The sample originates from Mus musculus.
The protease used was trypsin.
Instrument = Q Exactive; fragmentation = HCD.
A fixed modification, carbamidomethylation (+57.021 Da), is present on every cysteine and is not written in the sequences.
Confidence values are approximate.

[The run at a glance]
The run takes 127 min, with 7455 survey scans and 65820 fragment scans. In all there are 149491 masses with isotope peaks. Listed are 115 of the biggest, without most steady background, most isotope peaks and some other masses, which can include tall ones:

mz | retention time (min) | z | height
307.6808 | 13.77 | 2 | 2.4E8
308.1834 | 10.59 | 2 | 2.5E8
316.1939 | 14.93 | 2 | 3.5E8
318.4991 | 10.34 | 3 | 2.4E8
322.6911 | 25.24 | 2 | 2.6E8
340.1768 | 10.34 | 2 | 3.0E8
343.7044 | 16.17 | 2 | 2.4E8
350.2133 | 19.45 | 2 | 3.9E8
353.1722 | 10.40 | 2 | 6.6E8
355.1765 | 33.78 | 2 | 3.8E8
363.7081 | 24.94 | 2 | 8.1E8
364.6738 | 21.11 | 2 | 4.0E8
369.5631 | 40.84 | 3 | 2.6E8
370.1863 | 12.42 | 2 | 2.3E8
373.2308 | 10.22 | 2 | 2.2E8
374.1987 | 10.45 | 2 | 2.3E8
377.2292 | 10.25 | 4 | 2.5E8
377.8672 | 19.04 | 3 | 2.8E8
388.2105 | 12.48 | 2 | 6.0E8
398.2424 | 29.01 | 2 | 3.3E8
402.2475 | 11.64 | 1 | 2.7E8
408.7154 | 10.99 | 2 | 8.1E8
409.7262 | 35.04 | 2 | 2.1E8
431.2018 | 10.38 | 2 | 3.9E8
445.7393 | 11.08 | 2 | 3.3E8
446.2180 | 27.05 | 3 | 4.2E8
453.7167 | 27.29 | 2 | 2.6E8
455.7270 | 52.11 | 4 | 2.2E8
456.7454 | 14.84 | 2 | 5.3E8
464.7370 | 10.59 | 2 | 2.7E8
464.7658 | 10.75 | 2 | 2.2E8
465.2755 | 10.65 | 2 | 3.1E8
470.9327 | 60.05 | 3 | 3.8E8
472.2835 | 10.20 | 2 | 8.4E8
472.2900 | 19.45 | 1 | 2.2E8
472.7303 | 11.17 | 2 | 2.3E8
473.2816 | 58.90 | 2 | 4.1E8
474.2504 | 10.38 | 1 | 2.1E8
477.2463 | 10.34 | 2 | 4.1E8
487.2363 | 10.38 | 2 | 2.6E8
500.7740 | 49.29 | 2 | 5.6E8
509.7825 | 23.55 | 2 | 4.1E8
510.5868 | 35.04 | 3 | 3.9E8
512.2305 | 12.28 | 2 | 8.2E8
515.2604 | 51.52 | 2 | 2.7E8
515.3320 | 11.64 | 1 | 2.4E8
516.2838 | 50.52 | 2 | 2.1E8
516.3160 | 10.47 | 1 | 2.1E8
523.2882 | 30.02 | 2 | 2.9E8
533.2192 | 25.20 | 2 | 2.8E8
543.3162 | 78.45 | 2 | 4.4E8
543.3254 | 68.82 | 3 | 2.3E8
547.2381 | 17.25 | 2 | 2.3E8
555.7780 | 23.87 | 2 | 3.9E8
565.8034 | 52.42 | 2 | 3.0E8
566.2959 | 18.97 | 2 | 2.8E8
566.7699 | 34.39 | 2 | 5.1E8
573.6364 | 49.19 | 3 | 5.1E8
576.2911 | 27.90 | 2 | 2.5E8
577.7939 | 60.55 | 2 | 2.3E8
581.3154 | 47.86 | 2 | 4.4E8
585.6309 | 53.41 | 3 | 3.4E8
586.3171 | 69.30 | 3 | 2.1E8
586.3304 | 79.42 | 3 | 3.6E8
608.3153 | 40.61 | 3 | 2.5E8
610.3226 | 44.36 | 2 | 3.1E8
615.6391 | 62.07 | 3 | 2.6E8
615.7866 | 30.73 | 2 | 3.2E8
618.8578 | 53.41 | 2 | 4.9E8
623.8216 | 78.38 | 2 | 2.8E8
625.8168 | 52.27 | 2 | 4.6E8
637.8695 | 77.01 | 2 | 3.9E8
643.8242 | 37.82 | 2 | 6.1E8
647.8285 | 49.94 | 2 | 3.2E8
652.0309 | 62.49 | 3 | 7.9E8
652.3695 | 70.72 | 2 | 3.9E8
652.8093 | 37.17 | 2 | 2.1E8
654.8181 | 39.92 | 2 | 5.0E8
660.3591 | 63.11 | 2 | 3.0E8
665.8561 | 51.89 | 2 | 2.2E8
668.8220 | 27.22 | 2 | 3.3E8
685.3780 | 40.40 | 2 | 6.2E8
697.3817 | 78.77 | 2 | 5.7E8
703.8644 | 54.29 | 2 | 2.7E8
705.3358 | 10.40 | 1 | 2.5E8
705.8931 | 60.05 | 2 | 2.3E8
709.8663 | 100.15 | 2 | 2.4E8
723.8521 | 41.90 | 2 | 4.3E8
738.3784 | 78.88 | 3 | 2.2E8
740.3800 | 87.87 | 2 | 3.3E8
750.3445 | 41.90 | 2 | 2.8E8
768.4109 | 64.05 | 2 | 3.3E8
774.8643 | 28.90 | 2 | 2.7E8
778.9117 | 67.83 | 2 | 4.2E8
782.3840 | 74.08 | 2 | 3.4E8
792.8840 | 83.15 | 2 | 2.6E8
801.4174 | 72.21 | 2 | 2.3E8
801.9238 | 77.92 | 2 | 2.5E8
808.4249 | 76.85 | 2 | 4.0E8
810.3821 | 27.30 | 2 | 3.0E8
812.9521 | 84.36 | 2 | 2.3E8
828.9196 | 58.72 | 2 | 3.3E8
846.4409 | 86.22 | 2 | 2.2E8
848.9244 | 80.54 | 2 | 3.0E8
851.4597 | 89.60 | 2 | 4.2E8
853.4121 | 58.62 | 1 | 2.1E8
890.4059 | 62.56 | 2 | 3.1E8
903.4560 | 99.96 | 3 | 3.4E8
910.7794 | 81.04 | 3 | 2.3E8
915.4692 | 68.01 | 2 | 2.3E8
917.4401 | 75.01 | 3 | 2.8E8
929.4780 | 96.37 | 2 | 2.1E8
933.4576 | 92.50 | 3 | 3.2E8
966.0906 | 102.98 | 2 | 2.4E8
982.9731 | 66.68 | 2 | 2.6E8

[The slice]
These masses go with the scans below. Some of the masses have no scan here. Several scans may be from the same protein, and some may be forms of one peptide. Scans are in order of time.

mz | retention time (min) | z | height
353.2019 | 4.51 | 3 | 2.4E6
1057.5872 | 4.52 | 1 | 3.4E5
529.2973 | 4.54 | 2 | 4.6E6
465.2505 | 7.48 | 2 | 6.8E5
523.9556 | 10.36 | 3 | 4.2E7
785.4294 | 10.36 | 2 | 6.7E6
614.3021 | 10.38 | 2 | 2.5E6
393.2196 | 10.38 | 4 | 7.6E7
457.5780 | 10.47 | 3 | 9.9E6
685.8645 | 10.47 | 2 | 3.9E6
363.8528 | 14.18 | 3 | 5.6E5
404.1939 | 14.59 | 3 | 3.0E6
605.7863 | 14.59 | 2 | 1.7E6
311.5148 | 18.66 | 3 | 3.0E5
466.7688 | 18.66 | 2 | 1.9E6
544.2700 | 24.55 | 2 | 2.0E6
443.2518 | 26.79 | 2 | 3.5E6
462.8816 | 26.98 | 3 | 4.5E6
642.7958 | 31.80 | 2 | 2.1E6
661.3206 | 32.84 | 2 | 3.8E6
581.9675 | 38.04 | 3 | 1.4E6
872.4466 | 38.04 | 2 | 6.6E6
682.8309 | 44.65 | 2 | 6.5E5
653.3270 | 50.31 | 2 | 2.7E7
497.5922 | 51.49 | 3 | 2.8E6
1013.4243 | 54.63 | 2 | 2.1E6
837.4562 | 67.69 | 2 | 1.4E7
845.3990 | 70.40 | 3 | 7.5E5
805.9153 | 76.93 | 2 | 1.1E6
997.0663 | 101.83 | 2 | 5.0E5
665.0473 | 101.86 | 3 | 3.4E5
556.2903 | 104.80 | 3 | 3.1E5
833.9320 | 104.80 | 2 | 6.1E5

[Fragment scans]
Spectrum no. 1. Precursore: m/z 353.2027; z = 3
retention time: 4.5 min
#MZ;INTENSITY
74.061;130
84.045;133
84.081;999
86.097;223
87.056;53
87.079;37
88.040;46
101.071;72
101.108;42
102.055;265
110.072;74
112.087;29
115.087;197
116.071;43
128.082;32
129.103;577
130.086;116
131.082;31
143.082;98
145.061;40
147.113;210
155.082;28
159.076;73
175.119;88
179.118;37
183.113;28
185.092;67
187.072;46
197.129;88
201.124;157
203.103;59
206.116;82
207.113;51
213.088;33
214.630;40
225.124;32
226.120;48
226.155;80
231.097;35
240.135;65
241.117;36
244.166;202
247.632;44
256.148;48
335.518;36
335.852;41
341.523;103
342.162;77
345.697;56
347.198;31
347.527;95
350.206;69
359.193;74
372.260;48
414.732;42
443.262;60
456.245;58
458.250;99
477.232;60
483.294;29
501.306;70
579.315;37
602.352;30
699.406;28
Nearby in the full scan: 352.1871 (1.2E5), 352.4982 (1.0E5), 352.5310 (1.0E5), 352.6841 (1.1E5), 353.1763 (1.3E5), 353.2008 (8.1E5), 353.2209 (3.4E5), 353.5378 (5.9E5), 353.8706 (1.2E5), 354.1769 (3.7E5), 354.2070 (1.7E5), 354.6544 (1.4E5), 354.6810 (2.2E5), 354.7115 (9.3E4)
Peptide candidates: {"KETPTEKPK": 0.99}
Source protein: Neurofilament heavy polypeptide (Nefh, P19246)
Annotation: 74.061 [y1^2+]; 84.045 [E-H2O immonium]; 84.081 [K-NH3 immonium]; 101.108 [a1]; 102.055 [E immonium]; 129.103 [y1-H2O]; 130.086 [y1-NH3]; 147.113 [y1]; 226.155 [y2-H2O]; 240.135 [b2-H2O]; 241.117 [b2-NH3]; 244.166 [y2]; 342.162 [b3-NH3]; 347.198 [p-H2O^3+]; 347.527 [p-NH3^3+]; 350.206 [y6^2+]; 359.193 [b3]; 372.260 [y3]; 456.245 [b4]; 483.294 [y4-H2O]; 501.306 [y4]; 602.352 [y5]; 699.406 [y6]

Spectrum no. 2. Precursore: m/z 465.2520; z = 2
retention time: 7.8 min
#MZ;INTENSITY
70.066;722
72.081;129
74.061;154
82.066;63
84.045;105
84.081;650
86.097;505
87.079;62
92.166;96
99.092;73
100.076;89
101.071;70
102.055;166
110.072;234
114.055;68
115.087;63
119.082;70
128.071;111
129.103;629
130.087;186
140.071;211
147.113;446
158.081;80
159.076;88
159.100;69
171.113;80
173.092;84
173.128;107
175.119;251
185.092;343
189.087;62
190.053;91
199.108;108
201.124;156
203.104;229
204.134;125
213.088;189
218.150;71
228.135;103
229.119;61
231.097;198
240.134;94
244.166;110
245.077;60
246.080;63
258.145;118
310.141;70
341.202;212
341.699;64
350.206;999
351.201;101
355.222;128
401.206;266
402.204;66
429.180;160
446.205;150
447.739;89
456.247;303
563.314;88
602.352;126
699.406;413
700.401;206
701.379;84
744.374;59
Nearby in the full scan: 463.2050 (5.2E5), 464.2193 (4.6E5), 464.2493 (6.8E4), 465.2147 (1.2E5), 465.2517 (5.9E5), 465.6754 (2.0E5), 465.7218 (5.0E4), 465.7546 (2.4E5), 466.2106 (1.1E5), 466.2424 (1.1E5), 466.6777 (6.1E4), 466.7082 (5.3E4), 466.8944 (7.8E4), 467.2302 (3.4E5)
Relative to scan 1, this peptide measures about 128.10 Da lighter. Recurring here: that scan's y1, y2, y5, y6 and y6^2+. Moved by the same mass: scan 1's b3 to 231.097 (b2 here).
Peptide candidates: {"ETPTEKPK": 0.98}
Source protein: Neurofilament heavy polypeptide (Nefh, P19246)
Annotation: 70.066 [P immonium]; 74.061 [T immonium]; 84.045 [E-H2O immonium]; 84.081 [K-NH3 immonium]; 102.055 [a1]; 129.103 [y1-H2O]; 130.087 [y1-NH3]; 147.113 [y1]; 203.104 [a2]; 213.088 [b2-H2O]; 231.097 [b2]; 244.166 [y2]; 310.141 [b3-H2O]; 341.202 [y6-H2O^2+]; 350.206 [y6^2+]; 456.247 [p-H2O^2+]; 602.352 [y5]; 699.406 [y6]

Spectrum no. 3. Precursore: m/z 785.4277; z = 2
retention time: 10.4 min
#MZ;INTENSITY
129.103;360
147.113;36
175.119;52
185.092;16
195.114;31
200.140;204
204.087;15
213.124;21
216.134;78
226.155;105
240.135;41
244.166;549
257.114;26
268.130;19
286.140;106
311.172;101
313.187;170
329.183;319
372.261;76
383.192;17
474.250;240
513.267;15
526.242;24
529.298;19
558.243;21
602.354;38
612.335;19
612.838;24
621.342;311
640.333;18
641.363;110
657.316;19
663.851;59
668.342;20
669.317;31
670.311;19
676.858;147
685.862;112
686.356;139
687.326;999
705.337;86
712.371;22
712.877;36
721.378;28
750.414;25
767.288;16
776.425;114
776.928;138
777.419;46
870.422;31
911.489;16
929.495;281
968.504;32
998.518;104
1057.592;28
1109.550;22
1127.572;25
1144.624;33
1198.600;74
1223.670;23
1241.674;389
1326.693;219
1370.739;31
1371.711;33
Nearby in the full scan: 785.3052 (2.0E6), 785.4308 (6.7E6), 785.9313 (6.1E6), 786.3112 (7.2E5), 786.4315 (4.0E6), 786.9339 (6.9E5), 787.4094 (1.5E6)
Peptide candidates: {"AKEPSKPTETEKPK": 0.99}
Source protein: Neurofilament heavy polypeptide (Nefh, P19246)
Annotation: 129.103 [y1-H2O]; 147.113 [y1]; 185.092 [PS internal]; 200.140 [b2]; 216.134 [SK internal]; 226.155 [y2-H2O]; 244.166 [y2]; 311.172 [b3-H2O]; 313.187 [PSK internal]; 329.183 [b3]; 372.261 [y3]; 513.267 [b5]; 529.298 [y9^2+]; 558.243 [PTETE internal]; 602.354 [y5]; 612.335 [y11-H2O^2+]; 612.838 [y11-H2O^2+ M+1]; 621.342 [y11^2+]; 640.333 [PSKPTE internal]; 641.363 [b6]; 663.851 [b12^2+]; 676.858 [y12-H2O^2+]; 685.862 [y12^2+]; 712.371 [b13^2+]; 712.877 [b13^2+ M+1]; 776.425 [p-H2O^2+]; 776.928 [p-H2O^2+ M+1]; 911.489 [y8-H2O]; 929.495 [y8]; 968.504 [b9]; 1057.592 [y9]; 1144.624 [y10]; 1198.600 [b11]; 1223.670 [y11-H2O]; 1241.674 [y11]; 1326.693 [b12]

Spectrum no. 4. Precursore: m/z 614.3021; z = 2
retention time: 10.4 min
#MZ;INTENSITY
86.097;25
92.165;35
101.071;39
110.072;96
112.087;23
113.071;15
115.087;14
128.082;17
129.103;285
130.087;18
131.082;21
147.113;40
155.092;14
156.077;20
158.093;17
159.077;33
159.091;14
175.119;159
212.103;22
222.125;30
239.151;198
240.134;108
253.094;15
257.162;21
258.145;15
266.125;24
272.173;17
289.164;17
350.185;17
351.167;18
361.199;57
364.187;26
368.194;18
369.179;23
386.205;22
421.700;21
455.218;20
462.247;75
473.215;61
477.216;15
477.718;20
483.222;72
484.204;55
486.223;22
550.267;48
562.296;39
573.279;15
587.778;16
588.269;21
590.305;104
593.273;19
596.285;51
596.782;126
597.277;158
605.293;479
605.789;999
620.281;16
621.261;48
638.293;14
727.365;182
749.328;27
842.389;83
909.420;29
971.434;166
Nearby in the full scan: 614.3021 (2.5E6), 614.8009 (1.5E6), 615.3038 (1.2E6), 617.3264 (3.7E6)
Peptide candidates: {"QKEDHQTWR": 0.99}
Source protein: Solute carrier family 12 member 5 (Slc12a5, Q91V14)
Annotation: 101.071 [a1]; 110.072 [H immonium]; 112.087 [R-NH3 immonium]; 158.093 [y1-NH3]; 159.091 [W immonium]; 175.119 [y1]; 239.151 [b2-H2O]; 240.134 [b2-NH3]; 253.094 [DH internal]; 257.162 [b2]; 258.145 [KE internal]; 266.125 [HQ internal]; 361.199 [y2]; 364.187 [y5^2+]; 368.194 [b3-H2O]; 369.179 [b3-NH3]; 386.205 [b3]; 421.700 [y6^2+]; 462.247 [y3]; 477.216 [y7-H2O^2+]; 483.222 [b4-H2O]; 484.204 [b4-NH3]; 486.223 [y7^2+]; 550.267 [y8^2+]; 573.279 [y4-NH3]; 590.305 [y4]; 605.293 [p-H2O^2+]; 605.789 [p-NH3^2+]; 620.281 [b5-H2O]; 621.261 [b5-NH3]; 638.293 [b5]; 727.365 [y5]; 749.328 [b6-NH3]; 842.389 [y6]; 971.434 [y7]

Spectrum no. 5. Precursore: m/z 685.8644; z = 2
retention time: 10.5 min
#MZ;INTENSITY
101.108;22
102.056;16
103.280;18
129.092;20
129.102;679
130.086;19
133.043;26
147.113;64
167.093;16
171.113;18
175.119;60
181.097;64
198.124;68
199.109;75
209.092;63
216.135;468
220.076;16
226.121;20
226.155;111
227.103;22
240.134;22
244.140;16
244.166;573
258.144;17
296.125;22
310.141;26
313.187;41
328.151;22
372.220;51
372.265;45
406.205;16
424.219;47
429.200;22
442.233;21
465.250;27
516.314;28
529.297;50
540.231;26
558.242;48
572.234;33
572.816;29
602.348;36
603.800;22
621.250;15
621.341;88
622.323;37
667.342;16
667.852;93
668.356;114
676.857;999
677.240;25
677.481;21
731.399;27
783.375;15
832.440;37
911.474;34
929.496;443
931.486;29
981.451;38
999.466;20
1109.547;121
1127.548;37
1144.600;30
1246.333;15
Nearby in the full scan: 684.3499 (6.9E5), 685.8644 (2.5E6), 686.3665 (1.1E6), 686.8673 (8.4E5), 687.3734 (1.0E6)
Relative to scan 3, the neutral mass is about 199.13 Da lighter. Shared peaks include scan 3's y1, y2, y3, y5, y8, y9^2+ and y11^2+. Moved by the same mass: scan 3's b6 to 442.233 (b4 here), b11 to 999.466 (b9 here), b12 to 1127.548 (b10 here).
Peptide candidates: {"EPSKPTETEKPK": 0.99}
Source protein: Neurofilament heavy polypeptide (Nefh, P19246)
Annotation: 101.108 [K immonium]; 102.056 [a1]; 129.102 [y1-H2O]; 130.086 [y1-NH3]; 147.113 [y1]; 198.124 [SK-H2O internal]; 199.109 [a2]; 209.092 [b2-H2O]; 216.135 [SK internal]; 226.155 [y2-H2O]; 227.103 [b2]; 240.134 [EK-H2O internal]; 244.166 [y2]; 258.144 [EK internal]; 296.125 [b3-H2O]; 310.141 [PTE-H2O internal]; 313.187 [PSK internal]; 328.151 [PTE internal]; 372.265 [y3]; 424.219 [b4-H2O]; 429.200 [PTET internal]; 442.233 [b4]; 465.250 [y8^2+]; 529.297 [y9^2+]; 558.242 [PTETE internal]; 572.816 [y10^2+]; 602.348 [y5]; 603.800 [b11-H2O^2+]; 621.341 [y11^2+]; 622.323 [b6-H2O]; 676.857 [p-H2O^2+]; 731.399 [y6]; 832.440 [y7]; 911.474 [y8-H2O]; 929.496 [y8]; 981.451 [b9-H2O]; 999.466 [b9]; 1109.547 [b10-H2O]; 1127.548 [b10]

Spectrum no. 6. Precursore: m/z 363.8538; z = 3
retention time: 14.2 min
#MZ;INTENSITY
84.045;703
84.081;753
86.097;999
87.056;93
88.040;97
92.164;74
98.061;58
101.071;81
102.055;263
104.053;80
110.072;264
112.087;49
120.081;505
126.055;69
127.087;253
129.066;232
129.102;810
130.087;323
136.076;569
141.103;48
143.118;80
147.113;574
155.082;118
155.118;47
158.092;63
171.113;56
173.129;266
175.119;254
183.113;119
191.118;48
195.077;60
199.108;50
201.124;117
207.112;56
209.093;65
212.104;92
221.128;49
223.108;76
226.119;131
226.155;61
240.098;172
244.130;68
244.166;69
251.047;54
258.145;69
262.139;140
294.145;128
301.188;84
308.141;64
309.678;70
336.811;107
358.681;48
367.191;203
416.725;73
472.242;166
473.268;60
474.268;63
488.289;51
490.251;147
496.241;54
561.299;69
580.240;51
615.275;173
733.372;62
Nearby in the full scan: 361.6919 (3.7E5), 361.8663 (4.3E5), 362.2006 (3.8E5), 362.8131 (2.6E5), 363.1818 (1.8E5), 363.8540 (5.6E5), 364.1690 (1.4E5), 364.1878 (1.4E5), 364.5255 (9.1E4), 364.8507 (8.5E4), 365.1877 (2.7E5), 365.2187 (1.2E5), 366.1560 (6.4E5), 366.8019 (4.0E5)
Peptide candidates: {"EQVDKDLDK": 0.99}
Source protein: Exopolyphosphatase PRUNE1 (Prune1, Q8BIW1)
Annotation: 84.045 [E-H2O immonium]; 84.081 [K-NH3 immonium]; 86.097 [L/I immonium]; 88.040 [D immonium]; 101.071 [Q immonium]; 102.055 [a1]; 129.102 [y1-H2O]; 130.087 [y1-NH3]; 147.113 [y1]; 240.098 [b2-H2O]; 244.130 [y2-H2O]; 262.139 [y2]; 309.678 [y5^2+]; 358.681 [y6-NH3^2+]; 367.191 [y6^2+]; 416.725 [y7^2+]; 472.242 [y4-H2O]; 490.251 [y4]; 733.372 [y6]

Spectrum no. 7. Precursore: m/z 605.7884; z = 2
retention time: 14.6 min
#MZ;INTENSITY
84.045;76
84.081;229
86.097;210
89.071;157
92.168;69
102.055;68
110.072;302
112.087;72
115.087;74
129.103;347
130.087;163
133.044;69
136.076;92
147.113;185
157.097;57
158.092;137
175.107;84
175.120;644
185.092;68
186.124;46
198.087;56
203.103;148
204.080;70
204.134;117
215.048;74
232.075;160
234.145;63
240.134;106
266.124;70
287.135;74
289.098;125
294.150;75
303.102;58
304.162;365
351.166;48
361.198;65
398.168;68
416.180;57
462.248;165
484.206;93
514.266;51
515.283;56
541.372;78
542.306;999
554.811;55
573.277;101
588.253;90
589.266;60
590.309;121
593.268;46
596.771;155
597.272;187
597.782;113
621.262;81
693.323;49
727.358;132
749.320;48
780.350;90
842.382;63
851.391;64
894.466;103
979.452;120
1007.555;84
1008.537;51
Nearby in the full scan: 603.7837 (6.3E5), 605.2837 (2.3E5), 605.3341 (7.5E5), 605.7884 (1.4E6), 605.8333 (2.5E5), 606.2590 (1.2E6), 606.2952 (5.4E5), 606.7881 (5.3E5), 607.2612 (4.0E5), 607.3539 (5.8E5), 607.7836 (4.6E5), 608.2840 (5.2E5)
Compared with scan 4, this peptide measures about 17.03 Da lighter. The peaks in common include that scan's y1, y2, y3, y4, y5 and y6. Moved by the same mass: scan 4's b2 to 240.134, b5 to 621.262.
Peptide candidates: {"(pyro)-QKEDHQTWR": 0.99}
Source protein: Solute carrier family 12 member 5 (Slc12a5, Q91V14)
Annotation: 84.045 [a1]; 84.081 [K-NH3 immonium]; 102.055 [E immonium]; 110.072 [H immonium]; 112.087 [R-NH3 immonium]; 158.092 [y1-NH3]; 175.120 [y1]; 240.134 [b2]; 351.166 [b3-H2O]; 361.198 [y2]; 462.248 [y3]; 484.206 [b4]; 573.277 [y4-NH3]; 590.309 [y4]; 593.268 [a5]; 596.771 [p-H2O^2+]; 597.272 [p-NH3^2+]; 621.262 [b5]; 727.358 [y5]; 749.320 [b6]; 842.382 [y6]

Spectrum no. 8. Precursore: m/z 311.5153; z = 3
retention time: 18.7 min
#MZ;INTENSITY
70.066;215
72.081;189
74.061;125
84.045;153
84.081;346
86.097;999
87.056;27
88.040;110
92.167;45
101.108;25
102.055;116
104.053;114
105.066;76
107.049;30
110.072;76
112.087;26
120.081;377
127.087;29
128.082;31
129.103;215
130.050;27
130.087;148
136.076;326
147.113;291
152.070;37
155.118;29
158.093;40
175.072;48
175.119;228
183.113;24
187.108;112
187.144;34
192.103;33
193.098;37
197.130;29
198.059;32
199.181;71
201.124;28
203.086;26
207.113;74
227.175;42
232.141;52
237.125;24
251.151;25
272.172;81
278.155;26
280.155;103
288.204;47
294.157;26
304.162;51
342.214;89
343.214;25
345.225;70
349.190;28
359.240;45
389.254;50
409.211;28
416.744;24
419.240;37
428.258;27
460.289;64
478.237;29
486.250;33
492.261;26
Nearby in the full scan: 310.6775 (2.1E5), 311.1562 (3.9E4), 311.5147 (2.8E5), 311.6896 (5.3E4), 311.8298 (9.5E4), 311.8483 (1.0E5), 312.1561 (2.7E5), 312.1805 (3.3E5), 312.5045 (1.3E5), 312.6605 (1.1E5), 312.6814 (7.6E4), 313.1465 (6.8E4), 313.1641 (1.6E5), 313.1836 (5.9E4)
Peptide candidates: {"KAAALEAMK": 0.99}
Source protein: Stress-induced-phosphoprotein 1 (Stip1, Q60864)
Annotation: 74.061 [y1^2+]; 84.045 [E-H2O immonium]; 84.081 [K-NH3 immonium]; 86.097 [L/I immonium]; 101.108 [a1]; 102.055 [E immonium]; 104.053 [M immonium]; 127.087 [b3-H2O^2+]; 129.103 [y1-H2O]; 130.087 [y1-NH3]; 147.113 [y1]; 183.113 [b2-NH3]; 278.155 [y2]; 342.214 [b4]; 349.190 [y3]; 478.237 [y4]

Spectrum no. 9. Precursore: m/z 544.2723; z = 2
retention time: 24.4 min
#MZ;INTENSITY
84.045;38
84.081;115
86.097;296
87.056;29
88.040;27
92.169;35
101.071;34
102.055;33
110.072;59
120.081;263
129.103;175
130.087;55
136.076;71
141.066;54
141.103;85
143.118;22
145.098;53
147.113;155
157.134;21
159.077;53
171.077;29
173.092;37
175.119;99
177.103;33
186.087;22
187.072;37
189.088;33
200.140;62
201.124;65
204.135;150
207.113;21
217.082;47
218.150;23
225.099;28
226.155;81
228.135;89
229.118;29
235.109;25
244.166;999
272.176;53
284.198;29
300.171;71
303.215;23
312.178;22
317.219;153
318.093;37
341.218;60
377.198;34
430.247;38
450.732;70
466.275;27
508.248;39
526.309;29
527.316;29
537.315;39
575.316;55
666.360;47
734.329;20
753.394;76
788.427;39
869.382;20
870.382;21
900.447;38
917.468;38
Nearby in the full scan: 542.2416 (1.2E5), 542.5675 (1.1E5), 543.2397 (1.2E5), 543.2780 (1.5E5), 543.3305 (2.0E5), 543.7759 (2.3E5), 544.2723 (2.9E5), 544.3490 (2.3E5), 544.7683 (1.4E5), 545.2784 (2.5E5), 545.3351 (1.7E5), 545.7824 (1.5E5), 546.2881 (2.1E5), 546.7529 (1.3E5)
Peptide candidates: {"ADFSEAYKR selected as M+1": 0.90, "ANDNFTIHR": 0.05}
Source protein: 2',3'-cyclic-nucleotide 3'-phosphodiesterase (Cnp, P16330)
Annotation, taking the likeliest candidate: 84.045 [E-H2O immonium]; 84.081 [K-NH3 immonium]; 88.040 [D immonium]; 102.055 [E immonium]; 120.081 [F immonium]; 136.076 [Y immonium]; 159.077 [a2]; 175.119 [y1]; 187.072 [b2]; 303.215 [y2]; 377.198 [y6^2+]; 450.732 [y7^2+]; 466.275 [y3]; 508.248 [y8^2+]; 537.315 [y4]; 666.360 [y5]; 753.394 [y6]

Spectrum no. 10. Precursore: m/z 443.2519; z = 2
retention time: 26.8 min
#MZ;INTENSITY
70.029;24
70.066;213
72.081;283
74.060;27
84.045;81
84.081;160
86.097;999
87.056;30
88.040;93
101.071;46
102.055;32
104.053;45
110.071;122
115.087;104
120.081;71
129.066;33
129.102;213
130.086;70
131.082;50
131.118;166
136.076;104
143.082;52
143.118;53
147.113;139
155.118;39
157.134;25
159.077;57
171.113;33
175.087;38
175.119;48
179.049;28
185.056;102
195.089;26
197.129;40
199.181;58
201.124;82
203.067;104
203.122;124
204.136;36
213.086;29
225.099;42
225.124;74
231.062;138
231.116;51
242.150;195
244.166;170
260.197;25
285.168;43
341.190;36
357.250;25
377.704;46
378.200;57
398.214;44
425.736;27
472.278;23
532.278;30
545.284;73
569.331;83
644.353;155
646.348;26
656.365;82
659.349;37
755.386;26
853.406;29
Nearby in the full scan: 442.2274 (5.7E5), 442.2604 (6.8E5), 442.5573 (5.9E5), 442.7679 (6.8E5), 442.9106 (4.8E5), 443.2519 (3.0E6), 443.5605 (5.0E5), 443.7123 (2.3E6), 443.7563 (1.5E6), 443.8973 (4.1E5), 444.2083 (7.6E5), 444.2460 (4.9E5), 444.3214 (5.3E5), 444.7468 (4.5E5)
Peptide candidates: {"LQVFGHGK": 0.99}
Source protein: Solute carrier family 12 member 5 (Slc12a5, Q91V14) (or a close relative)
Annotation: 72.081 [V immonium]; 84.045 [Q-NH3 immonium]; 84.081 [K-NH3 immonium]; 86.097 [L/I immonium]; 101.071 [Q immonium]; 110.071 [H immonium]; 120.081 [F immonium]; 129.102 [y1-H2O]; 130.086 [y1-NH3]; 147.113 [y1]; 195.089 [GH internal]; 204.136 [y2]; 225.124 [b2-NH3]; 242.150 [b2]; 341.190 [y3]; 378.200 [y7-NH3^2+]; 398.214 [y4]; 545.284 [y5]; 644.353 [y6]; 755.386 [y7-NH3]

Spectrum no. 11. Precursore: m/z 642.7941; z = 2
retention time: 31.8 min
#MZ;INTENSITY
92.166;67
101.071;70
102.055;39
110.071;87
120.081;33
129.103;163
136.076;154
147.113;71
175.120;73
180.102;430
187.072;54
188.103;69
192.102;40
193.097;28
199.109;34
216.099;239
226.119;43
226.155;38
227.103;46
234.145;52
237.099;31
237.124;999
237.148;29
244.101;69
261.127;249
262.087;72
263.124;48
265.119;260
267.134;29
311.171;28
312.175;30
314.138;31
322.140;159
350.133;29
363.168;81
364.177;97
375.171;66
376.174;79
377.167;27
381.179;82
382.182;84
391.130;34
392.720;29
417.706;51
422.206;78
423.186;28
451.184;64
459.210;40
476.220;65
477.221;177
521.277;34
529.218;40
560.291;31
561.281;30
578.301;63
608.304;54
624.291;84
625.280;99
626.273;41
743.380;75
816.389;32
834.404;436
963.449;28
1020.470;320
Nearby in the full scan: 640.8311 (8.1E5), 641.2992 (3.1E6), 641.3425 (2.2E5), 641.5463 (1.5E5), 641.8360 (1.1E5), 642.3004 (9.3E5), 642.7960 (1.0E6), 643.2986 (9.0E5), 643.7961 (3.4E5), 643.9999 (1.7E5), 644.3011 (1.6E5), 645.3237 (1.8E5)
Peptide candidates: {"TYGEPESVGMSK": 0.99}
Source protein: Emerin (Emd, O08579)
Annotation: 102.055 [E immonium]; 129.103 [y1-H2O]; 136.076 [Y immonium]; 147.113 [y1]; 187.072 [GE internal]; 199.109 [EP-CO internal]; 227.103 [EP internal]; 234.145 [y2]; 237.124 [a2]; 265.119 [b2]; 322.140 [b3]; 350.133 [YGE internal]; 375.171 [SVGM internal]; 417.706 [y8^2+]; 422.206 [y4]; 423.186 [a4]; 451.184 [b4]; 521.277 [y5]; 608.304 [y6]; 816.389 [y8-H2O]; 834.404 [y8]; 963.449 [y9]; 1020.470 [y10]

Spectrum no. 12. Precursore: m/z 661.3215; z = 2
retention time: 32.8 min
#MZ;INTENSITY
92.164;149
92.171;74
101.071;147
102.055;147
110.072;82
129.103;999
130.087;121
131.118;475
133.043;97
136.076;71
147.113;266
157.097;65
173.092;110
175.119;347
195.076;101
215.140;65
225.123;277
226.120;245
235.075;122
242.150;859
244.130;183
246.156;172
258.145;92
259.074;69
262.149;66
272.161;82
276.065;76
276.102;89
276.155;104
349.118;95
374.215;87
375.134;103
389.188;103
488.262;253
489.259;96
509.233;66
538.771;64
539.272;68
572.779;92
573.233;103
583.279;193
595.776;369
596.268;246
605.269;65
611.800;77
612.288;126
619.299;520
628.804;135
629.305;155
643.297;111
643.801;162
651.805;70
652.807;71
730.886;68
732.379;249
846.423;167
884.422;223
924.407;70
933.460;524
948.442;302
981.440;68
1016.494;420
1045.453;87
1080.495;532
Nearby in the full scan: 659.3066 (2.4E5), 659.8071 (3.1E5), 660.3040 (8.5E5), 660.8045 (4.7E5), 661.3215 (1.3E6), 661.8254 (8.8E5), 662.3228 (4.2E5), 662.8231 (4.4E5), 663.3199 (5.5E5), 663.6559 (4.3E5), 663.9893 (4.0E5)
Peptide candidates: {"IQM(ox)SNLMNQAR": 0.99}
Source protein: V-type proton ATPase subunit E 1 (Atp6v1e1, P50518)
Annotation: 101.071 [Q immonium]; 175.119 [y1]; 225.123 [b2-NH3]; 235.075 [M(ox)S internal]; 242.150 [b2]; 246.156 [y2]; 276.102 [QM(ox) internal]; 349.118 [M(ox)SN internal]; 374.215 [y3]; 389.188 [b3]; 488.262 [y4]; 573.233 [b5-NH3]; 595.776 [y10-H2O^2+]; 596.268 [y10-NH3^2+]; 619.299 [y5]; 652.807 [p-NH3^2+]; 732.379 [y6]; 846.423 [y7]; 933.460 [y8]; 1016.494 [y9-CH4SO]; 1080.495 [y9]

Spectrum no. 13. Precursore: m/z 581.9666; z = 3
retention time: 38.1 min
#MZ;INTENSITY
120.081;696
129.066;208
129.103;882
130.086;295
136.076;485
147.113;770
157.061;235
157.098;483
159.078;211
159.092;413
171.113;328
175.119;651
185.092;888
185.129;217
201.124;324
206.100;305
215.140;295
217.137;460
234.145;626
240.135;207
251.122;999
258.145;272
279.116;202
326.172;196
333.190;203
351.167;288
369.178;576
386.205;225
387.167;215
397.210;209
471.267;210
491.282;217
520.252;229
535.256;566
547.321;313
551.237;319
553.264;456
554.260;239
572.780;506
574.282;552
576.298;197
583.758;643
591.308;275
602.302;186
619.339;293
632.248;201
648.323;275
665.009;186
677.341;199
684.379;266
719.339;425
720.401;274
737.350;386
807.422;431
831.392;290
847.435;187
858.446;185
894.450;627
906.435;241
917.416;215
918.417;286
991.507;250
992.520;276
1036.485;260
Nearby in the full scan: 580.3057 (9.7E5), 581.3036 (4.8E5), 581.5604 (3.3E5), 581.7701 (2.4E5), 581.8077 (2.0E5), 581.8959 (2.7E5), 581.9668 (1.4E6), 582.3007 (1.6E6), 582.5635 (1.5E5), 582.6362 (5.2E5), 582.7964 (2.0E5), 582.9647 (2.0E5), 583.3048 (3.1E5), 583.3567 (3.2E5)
Peptide candidates: {"PSPSPSPSLSSTQSAVSK": 0.99}
Source protein: NADH dehydrogenase [ubiquinone] iron-sulfur protein 7, mitochondrial (Ndufs7, Q9DC70)
Annotation: 129.103 [y1-H2O]; 130.086 [y1-NH3]; 147.113 [y1]; 157.098 [a2]; 185.092 [b2]; 234.145 [y2]; 240.135 [SAV-H2O internal]; 258.145 [SAV internal]; 351.167 [b4-H2O]; 369.178 [b4]; 386.205 [QSAV internal]; 491.282 [y5]; 535.256 [b6-H2O]; 553.264 [b6]; 576.298 [p-NH3^3+]; 619.339 [y6]; 719.339 [b8-H2O]; 720.401 [y7]; 737.350 [b8]; 807.422 [y8]; 894.450 [y9]

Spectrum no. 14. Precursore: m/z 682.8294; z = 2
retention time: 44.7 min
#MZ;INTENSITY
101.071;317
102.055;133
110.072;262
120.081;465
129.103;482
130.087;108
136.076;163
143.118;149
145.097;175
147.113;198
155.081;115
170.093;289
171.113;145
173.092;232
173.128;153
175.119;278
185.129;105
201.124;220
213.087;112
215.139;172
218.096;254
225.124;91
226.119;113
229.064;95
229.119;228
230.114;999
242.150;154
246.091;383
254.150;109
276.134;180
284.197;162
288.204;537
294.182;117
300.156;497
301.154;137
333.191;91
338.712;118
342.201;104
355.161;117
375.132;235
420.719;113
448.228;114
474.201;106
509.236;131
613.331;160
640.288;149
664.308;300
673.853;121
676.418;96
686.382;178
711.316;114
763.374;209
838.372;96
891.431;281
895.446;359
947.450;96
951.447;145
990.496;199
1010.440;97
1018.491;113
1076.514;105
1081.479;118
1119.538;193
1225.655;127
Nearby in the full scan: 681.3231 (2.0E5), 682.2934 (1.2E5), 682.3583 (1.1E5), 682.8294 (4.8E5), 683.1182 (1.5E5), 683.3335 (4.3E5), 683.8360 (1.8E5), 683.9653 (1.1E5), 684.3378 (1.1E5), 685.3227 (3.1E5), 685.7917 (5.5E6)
Peptide candidates: {"NMEVQVTQEMR": 0.90}
Source protein: C-Jun-amino-terminal kinase-interacting protein 3 (Mapk8ip3, Q9ESN9)
Annotation: 101.071 [Q immonium]; 102.055 [E immonium]; 175.119 [y1]; 218.096 [a2]; 229.064 [b2-NH3]; 246.091 [b2]; 375.132 [b3]; 474.201 [b4]; 664.308 [y5]; 763.374 [y6]; 891.431 [y7]; 990.496 [y8]; 1119.538 [y9]

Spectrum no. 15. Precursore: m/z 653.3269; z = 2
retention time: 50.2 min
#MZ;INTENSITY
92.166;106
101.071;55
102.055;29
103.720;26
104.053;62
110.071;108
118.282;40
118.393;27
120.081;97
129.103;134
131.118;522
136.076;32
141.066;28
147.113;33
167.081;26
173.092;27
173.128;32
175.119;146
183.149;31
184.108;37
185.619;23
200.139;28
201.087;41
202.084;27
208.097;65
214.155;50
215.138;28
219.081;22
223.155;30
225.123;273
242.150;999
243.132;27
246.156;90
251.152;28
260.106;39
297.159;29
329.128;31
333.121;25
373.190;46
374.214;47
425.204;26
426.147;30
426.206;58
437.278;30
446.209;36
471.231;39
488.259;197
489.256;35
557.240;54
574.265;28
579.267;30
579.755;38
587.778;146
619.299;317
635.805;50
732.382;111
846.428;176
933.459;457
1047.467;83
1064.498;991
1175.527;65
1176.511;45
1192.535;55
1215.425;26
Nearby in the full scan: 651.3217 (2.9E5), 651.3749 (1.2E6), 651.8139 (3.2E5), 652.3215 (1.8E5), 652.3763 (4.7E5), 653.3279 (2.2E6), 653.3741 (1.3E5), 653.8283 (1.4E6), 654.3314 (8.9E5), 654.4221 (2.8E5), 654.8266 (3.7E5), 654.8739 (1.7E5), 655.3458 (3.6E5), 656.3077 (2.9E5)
Compared with scan 12, this peptide measures about 15.99 Da lighter. Shared peaks include that scan's y1, y2, y3, y4, y5, y6, y7 and y8. Shifted by that mass: scan 12's b3 to 373.190, y9 to 1064.498.
Peptide candidates: {"IQMSNLMNQAR": 0.99}
Source protein: V-type proton ATPase subunit E 1 (Atp6v1e1, P50518)
Annotation: 101.071 [Q immonium]; 104.053 [M immonium]; 175.119 [y1]; 202.084 [SN internal]; 214.155 [a2]; 219.081 [MS internal]; 225.123 [b2-NH3]; 242.150 [b2]; 246.156 [y2]; 260.106 [QM internal]; 333.121 [MSN internal]; 373.190 [b3]; 374.214 [y3]; 446.209 [MSNL internal]; 471.231 [y4-NH3]; 488.259 [y4]; 557.240 [b5-NH3]; 574.265 [b5]; 587.778 [y10-H2O^2+]; 619.299 [y5]; 732.382 [y6]; 846.428 [y7]; 933.459 [y8]; 1047.467 [y9-NH3]; 1064.498 [y9]; 1175.527 [y10-NH3]

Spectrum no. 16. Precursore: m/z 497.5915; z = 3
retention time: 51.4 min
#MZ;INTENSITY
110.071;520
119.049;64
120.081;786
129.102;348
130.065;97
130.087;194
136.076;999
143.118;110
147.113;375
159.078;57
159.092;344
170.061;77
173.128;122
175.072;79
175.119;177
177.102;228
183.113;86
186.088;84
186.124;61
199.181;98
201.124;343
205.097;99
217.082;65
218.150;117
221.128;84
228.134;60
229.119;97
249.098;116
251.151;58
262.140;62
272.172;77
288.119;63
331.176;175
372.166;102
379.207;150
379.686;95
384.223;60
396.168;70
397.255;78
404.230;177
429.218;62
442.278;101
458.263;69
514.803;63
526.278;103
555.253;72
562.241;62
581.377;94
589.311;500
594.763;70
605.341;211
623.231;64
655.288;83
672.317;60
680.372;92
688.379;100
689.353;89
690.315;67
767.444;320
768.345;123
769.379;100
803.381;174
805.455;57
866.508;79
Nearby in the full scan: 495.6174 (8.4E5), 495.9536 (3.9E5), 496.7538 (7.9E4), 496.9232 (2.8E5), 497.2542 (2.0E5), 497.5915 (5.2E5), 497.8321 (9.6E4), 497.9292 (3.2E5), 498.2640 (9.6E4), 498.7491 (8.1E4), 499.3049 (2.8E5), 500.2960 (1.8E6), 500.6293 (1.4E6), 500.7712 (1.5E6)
Peptide candidates: {"IQHFYNVGQWAK": 0.99}
Source protein: DOMON domain-containing protein FRRS1L (Frrs1l, B1AXV0)
Annotation: 110.071 [H immonium]; 120.081 [F immonium]; 129.102 [y1-H2O]; 130.087 [y1-NH3]; 136.076 [Y immonium]; 147.113 [y1]; 159.092 [W immonium]; 186.088 [GQ internal]; 201.124 [y2-NH3]; 218.150 [y2]; 372.166 [GQW internal]; 379.207 [b3]; 404.230 [y3]; 526.278 [b4]; 562.241 [HFYN internal]; 589.311 [y5]; 672.317 [b5-NH3]; 688.379 [y6]; 803.381 [b6]

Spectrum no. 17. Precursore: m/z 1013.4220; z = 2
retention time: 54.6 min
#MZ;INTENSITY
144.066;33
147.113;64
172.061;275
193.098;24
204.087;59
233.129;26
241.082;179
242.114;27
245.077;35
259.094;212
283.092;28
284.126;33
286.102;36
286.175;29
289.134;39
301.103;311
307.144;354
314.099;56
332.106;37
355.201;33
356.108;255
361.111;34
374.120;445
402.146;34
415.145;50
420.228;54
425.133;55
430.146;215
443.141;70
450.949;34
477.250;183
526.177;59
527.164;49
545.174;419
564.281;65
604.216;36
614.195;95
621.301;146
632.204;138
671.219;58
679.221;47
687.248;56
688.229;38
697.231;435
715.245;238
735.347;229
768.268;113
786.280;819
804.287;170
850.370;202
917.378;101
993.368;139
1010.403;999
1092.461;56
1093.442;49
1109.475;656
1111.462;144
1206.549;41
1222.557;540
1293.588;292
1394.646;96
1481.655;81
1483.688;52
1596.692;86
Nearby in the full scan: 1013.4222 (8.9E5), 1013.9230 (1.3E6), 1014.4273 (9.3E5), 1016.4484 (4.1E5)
Peptide candidates: no reliable match

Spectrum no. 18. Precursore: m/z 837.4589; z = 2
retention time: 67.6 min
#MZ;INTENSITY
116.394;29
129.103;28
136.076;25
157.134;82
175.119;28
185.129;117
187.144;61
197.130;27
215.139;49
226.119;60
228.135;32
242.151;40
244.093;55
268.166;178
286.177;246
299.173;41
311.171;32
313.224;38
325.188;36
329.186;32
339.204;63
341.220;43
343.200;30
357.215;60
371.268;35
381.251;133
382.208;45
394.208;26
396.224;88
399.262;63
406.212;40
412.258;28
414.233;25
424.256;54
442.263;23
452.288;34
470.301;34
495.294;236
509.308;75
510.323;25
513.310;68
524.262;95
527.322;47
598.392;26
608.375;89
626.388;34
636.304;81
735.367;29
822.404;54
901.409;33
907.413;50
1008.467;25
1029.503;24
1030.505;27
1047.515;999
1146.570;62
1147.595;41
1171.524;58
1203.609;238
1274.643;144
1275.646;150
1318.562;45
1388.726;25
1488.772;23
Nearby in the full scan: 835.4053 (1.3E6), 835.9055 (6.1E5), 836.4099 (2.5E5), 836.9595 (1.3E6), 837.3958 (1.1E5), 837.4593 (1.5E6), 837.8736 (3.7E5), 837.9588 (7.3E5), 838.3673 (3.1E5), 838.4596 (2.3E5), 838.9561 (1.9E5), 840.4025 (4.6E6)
Peptide candidates: no confident match

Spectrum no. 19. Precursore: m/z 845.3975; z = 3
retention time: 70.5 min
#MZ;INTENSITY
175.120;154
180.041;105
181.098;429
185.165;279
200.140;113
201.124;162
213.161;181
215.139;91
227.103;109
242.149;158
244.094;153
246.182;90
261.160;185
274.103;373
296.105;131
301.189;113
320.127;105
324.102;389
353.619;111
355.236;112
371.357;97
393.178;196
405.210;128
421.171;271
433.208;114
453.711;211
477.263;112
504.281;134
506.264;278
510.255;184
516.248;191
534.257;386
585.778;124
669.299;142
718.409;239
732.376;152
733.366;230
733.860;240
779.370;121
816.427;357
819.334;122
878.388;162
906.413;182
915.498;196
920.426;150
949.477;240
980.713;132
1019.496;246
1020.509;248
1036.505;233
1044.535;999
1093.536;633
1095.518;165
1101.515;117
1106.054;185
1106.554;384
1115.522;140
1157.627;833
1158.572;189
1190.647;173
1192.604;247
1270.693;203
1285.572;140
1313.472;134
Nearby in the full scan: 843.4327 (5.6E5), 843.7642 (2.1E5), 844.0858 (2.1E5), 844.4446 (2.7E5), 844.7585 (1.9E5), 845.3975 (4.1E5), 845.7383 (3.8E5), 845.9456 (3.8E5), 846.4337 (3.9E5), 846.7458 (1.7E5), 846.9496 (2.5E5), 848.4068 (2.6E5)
Peptide candidates: {"YCPPCHVSVELVGSCATLVTER": 0.90}
Source protein: Exopolyphosphatase PRUNE1 (Prune1, Q8BIW1)
Annotation: 175.120 [y1]; 296.105 [a2]; 324.102 [b2]; 405.210 [y3]; 504.281 [y4]; 718.409 [y6]; 949.477 [y8]; 1019.496 [y9-NH3]; 1036.505 [y9]; 1093.536 [y10]; 1106.054 [y20^2+]; 1106.554 [y20^2+ M+1]; 1192.604 [y11]

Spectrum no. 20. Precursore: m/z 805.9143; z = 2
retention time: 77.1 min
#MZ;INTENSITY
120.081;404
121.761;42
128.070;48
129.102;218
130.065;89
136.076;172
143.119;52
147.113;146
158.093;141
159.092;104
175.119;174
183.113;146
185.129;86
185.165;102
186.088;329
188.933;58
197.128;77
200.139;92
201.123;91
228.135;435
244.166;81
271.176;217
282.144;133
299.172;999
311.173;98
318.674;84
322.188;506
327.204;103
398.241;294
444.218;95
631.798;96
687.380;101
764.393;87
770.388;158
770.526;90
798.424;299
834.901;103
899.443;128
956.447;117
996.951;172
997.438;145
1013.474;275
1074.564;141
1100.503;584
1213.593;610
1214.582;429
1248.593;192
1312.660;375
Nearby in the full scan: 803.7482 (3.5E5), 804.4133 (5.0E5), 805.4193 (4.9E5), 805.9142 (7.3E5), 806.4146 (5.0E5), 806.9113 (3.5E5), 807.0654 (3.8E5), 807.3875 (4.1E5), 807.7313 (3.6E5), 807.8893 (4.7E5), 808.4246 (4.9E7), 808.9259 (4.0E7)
Peptide candidates: {"NALVLSGGEGYIDFR": 0.99}
Source protein: C-Jun-amino-terminal kinase-interacting protein 3 (Mapk8ip3, Q9ESN9)
Annotation: 120.081 [F immonium]; 136.076 [Y immonium]; 158.093 [a2]; 175.119 [y1]; 183.113 [LS-H2O internal]; 185.129 [AL internal]; 186.088 [b2]; 201.123 [LS internal]; 271.176 [a3]; 282.144 [b3-NH3]; 299.172 [b3]; 322.188 [y2]; 398.241 [b4]; 770.388 [y6]; 899.443 [y7]; 956.447 [y8]; 1013.474 [y9]; 1100.503 [y10]; 1213.593 [y11]; 1312.660 [y12]

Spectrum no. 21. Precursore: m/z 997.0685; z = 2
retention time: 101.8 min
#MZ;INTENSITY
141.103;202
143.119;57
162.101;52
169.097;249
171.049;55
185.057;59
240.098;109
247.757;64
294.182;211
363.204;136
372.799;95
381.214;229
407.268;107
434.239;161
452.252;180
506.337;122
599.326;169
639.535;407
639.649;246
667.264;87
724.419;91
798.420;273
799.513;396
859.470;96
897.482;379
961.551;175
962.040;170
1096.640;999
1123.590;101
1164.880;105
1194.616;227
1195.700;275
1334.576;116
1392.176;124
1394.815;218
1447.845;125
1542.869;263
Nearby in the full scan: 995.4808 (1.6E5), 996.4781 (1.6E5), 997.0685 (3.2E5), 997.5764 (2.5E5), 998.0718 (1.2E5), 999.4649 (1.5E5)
Peptide candidates: {"APPSVFAQVPQ(deam)APPVLVFK": 0.95}
Source protein: Aspartate aminotransferase, cytoplasmic (Got1, P05201)
Annotation: 141.103 [a2]; 169.097 [b2]; 294.182 [y2]; 381.214 [PPSV internal]; 407.268 [PPVL internal]; 434.239 [b5-H2O]; 452.252 [b5]; 506.337 [y4]; 599.326 [b6]; 798.420 [b8]; 799.513 [y7]; 897.482 [b9]; 961.551 [y18^2+]; 1096.640 [y10]; 1123.590 [b11]; 1194.616 [b12]; 1195.700 [y11]; 1394.815 [y13]

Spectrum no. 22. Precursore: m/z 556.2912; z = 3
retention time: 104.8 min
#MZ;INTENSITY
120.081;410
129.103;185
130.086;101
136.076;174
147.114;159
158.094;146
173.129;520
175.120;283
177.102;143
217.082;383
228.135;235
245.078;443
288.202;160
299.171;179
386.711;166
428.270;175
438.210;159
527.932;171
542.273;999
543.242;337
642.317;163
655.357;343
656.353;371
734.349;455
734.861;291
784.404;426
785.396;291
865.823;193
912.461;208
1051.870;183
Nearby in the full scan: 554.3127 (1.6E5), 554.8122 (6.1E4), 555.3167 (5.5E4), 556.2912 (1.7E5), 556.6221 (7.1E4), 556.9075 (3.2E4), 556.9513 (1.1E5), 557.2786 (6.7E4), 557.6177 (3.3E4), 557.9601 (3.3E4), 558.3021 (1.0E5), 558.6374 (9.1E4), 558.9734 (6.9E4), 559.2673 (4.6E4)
Peptide candidates: {"DEINALVQELGFYR": 0.99}
Source protein: Selenoprotein M (Selenom, Q8VHC3)
Annotation: 120.081 [F immonium]; 136.076 [Y immonium]; 158.094 [y1-NH3]; 175.120 [y1]; 217.082 [a2]; 228.135 [IN internal]; 245.078 [b2]; 299.171 [INA internal]; 542.273 [y4]; 543.242 [b5]; 655.357 [y5]; 784.404 [y6]; 912.461 [y7]

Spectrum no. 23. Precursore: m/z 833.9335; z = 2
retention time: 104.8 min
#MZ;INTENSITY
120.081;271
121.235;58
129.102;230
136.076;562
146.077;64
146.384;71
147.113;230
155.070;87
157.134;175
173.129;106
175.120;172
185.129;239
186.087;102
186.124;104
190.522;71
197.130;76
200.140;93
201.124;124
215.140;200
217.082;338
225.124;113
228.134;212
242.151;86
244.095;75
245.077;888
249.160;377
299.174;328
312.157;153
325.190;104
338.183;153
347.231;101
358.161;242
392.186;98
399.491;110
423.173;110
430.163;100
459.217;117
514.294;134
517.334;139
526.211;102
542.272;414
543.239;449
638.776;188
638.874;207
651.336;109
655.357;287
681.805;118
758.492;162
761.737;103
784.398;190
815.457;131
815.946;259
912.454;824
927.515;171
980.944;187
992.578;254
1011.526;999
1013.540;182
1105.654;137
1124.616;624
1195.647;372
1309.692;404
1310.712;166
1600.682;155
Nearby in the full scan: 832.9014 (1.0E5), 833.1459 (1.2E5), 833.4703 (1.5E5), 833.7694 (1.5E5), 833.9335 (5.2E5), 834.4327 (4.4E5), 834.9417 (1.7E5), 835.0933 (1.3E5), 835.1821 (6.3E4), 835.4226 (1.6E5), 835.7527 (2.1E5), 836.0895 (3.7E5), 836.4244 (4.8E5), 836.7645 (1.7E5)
The same neutral mass as scan 22, at another charge and at about the same time. The peaks in common include that scan's b2, b5, y1, y4, y5, y6 and y7.
Peptide candidates: {"DEINALVQELGFYR": 0.99}
Source protein: Selenoprotein M (Selenom, Q8VHC3)
Annotation: 120.081 [F immonium]; 136.076 [Y immonium]; 157.134 [AL-CO internal]; 175.120 [y1]; 185.129 [AL internal]; 186.087 [NA internal]; 200.140 [IN-CO internal]; 217.082 [a2]; 228.134 [IN internal]; 245.077 [b2]; 299.174 [INA internal]; 338.183 [y2]; 358.161 [b3]; 526.211 [b5-NH3]; 542.272 [y4]; 543.239 [b5]; 655.357 [y5]; 784.398 [y6]; 912.454 [y7]; 1011.526 [y8]; 1124.616 [y9]; 1195.647 [y10]; 1309.692 [y11]

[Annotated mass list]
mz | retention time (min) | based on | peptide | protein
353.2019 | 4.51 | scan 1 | KETPTEKPK | Nefh
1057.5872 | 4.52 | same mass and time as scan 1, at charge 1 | KETPTEKPK | Nefh
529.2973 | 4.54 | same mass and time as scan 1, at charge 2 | KETPTEKPK | Nefh
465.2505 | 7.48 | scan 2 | ETPTEKPK | Nefh
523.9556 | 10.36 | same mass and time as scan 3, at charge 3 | AKEPSKPTETEKPK | Nefh
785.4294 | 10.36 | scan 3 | AKEPSKPTETEKPK | Nefh
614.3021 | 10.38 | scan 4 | QKEDHQTWR | Slc12a5
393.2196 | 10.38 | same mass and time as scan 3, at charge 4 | AKEPSKPTETEKPK | Nefh
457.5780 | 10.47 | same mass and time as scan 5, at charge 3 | EPSKPTETEKPK | Nefh
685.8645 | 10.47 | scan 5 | EPSKPTETEKPK | Nefh
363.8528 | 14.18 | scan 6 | EQVDKDLDK | Prune1
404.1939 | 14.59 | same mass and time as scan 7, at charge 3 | (pyro)-QKEDHQTWR | Slc12a5
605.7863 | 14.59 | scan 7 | (pyro)-QKEDHQTWR | Slc12a5
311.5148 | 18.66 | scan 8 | KAAALEAMK | Stip1
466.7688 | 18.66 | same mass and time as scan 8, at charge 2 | KAAALEAMK | Stip1
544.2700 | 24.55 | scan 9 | ADFSEAYKR selected as M+1 | Cnp
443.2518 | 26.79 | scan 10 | LQVFGHGK | Slc12a5 (or a close relative)
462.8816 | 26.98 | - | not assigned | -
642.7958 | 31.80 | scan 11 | TYGEPESVGMSK | Emd
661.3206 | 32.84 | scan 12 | IQM(ox)SNLMNQAR | Atp6v1e1
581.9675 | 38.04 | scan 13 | PSPSPSPSLSSTQSAVSK | Ndufs7
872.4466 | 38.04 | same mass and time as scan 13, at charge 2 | PSPSPSPSLSSTQSAVSK | Ndufs7
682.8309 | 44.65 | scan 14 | NMEVQVTQEMR | Mapk8ip3
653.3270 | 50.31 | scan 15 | IQMSNLMNQAR | Atp6v1e1
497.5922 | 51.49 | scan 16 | IQHFYNVGQWAK | Frrs1l
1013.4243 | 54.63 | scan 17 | not assigned | -
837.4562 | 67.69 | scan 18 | not assigned | -
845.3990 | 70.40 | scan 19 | YCPPCHVSVELVGSCATLVTER | Prune1
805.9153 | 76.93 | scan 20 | NALVLSGGEGYIDFR | Mapk8ip3
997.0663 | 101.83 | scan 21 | APPSVFAQVPQ(deam)APPVLVFK | Got1
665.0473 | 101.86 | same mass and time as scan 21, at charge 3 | APPSVFAQVPQ(deam)APPVLVFK | Got1
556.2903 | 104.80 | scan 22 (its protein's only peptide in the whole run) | DEINALVQELGFYR | Selenom (rests on one peptide)
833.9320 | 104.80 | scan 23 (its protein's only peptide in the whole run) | DEINALVQELGFYR | Selenom (rests on one peptide)

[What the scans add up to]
- Scans 1, 2, 3 and 5: 4 peptides of Neurofilament heavy polypeptide (Nefh, P19246). These scans cover residues 937-945 and 997-1010 of its 1090 residues.
- Scans 4, 7 and 10: 2 peptides of Solute carrier family 12 member 5 (Slc12a5, Q91V14). These scans cover residues 545-552 and 804-812 of its 1138 residues. 1 of the peptides could also come from a close relative.
- Scans 6 and 19: 2 peptides of Exopolyphosphatase PRUNE1 (Prune1, Q8BIW1). These scans cover residues 134-155 and 382-390 of its 454 residues.
- Scans 14 and 20: 2 peptides of C-Jun-amino-terminal kinase-interacting protein 3 (Mapk8ip3, Q9ESN9). These scans cover residues 317-327 and 1282-1296 of its 1337 residues.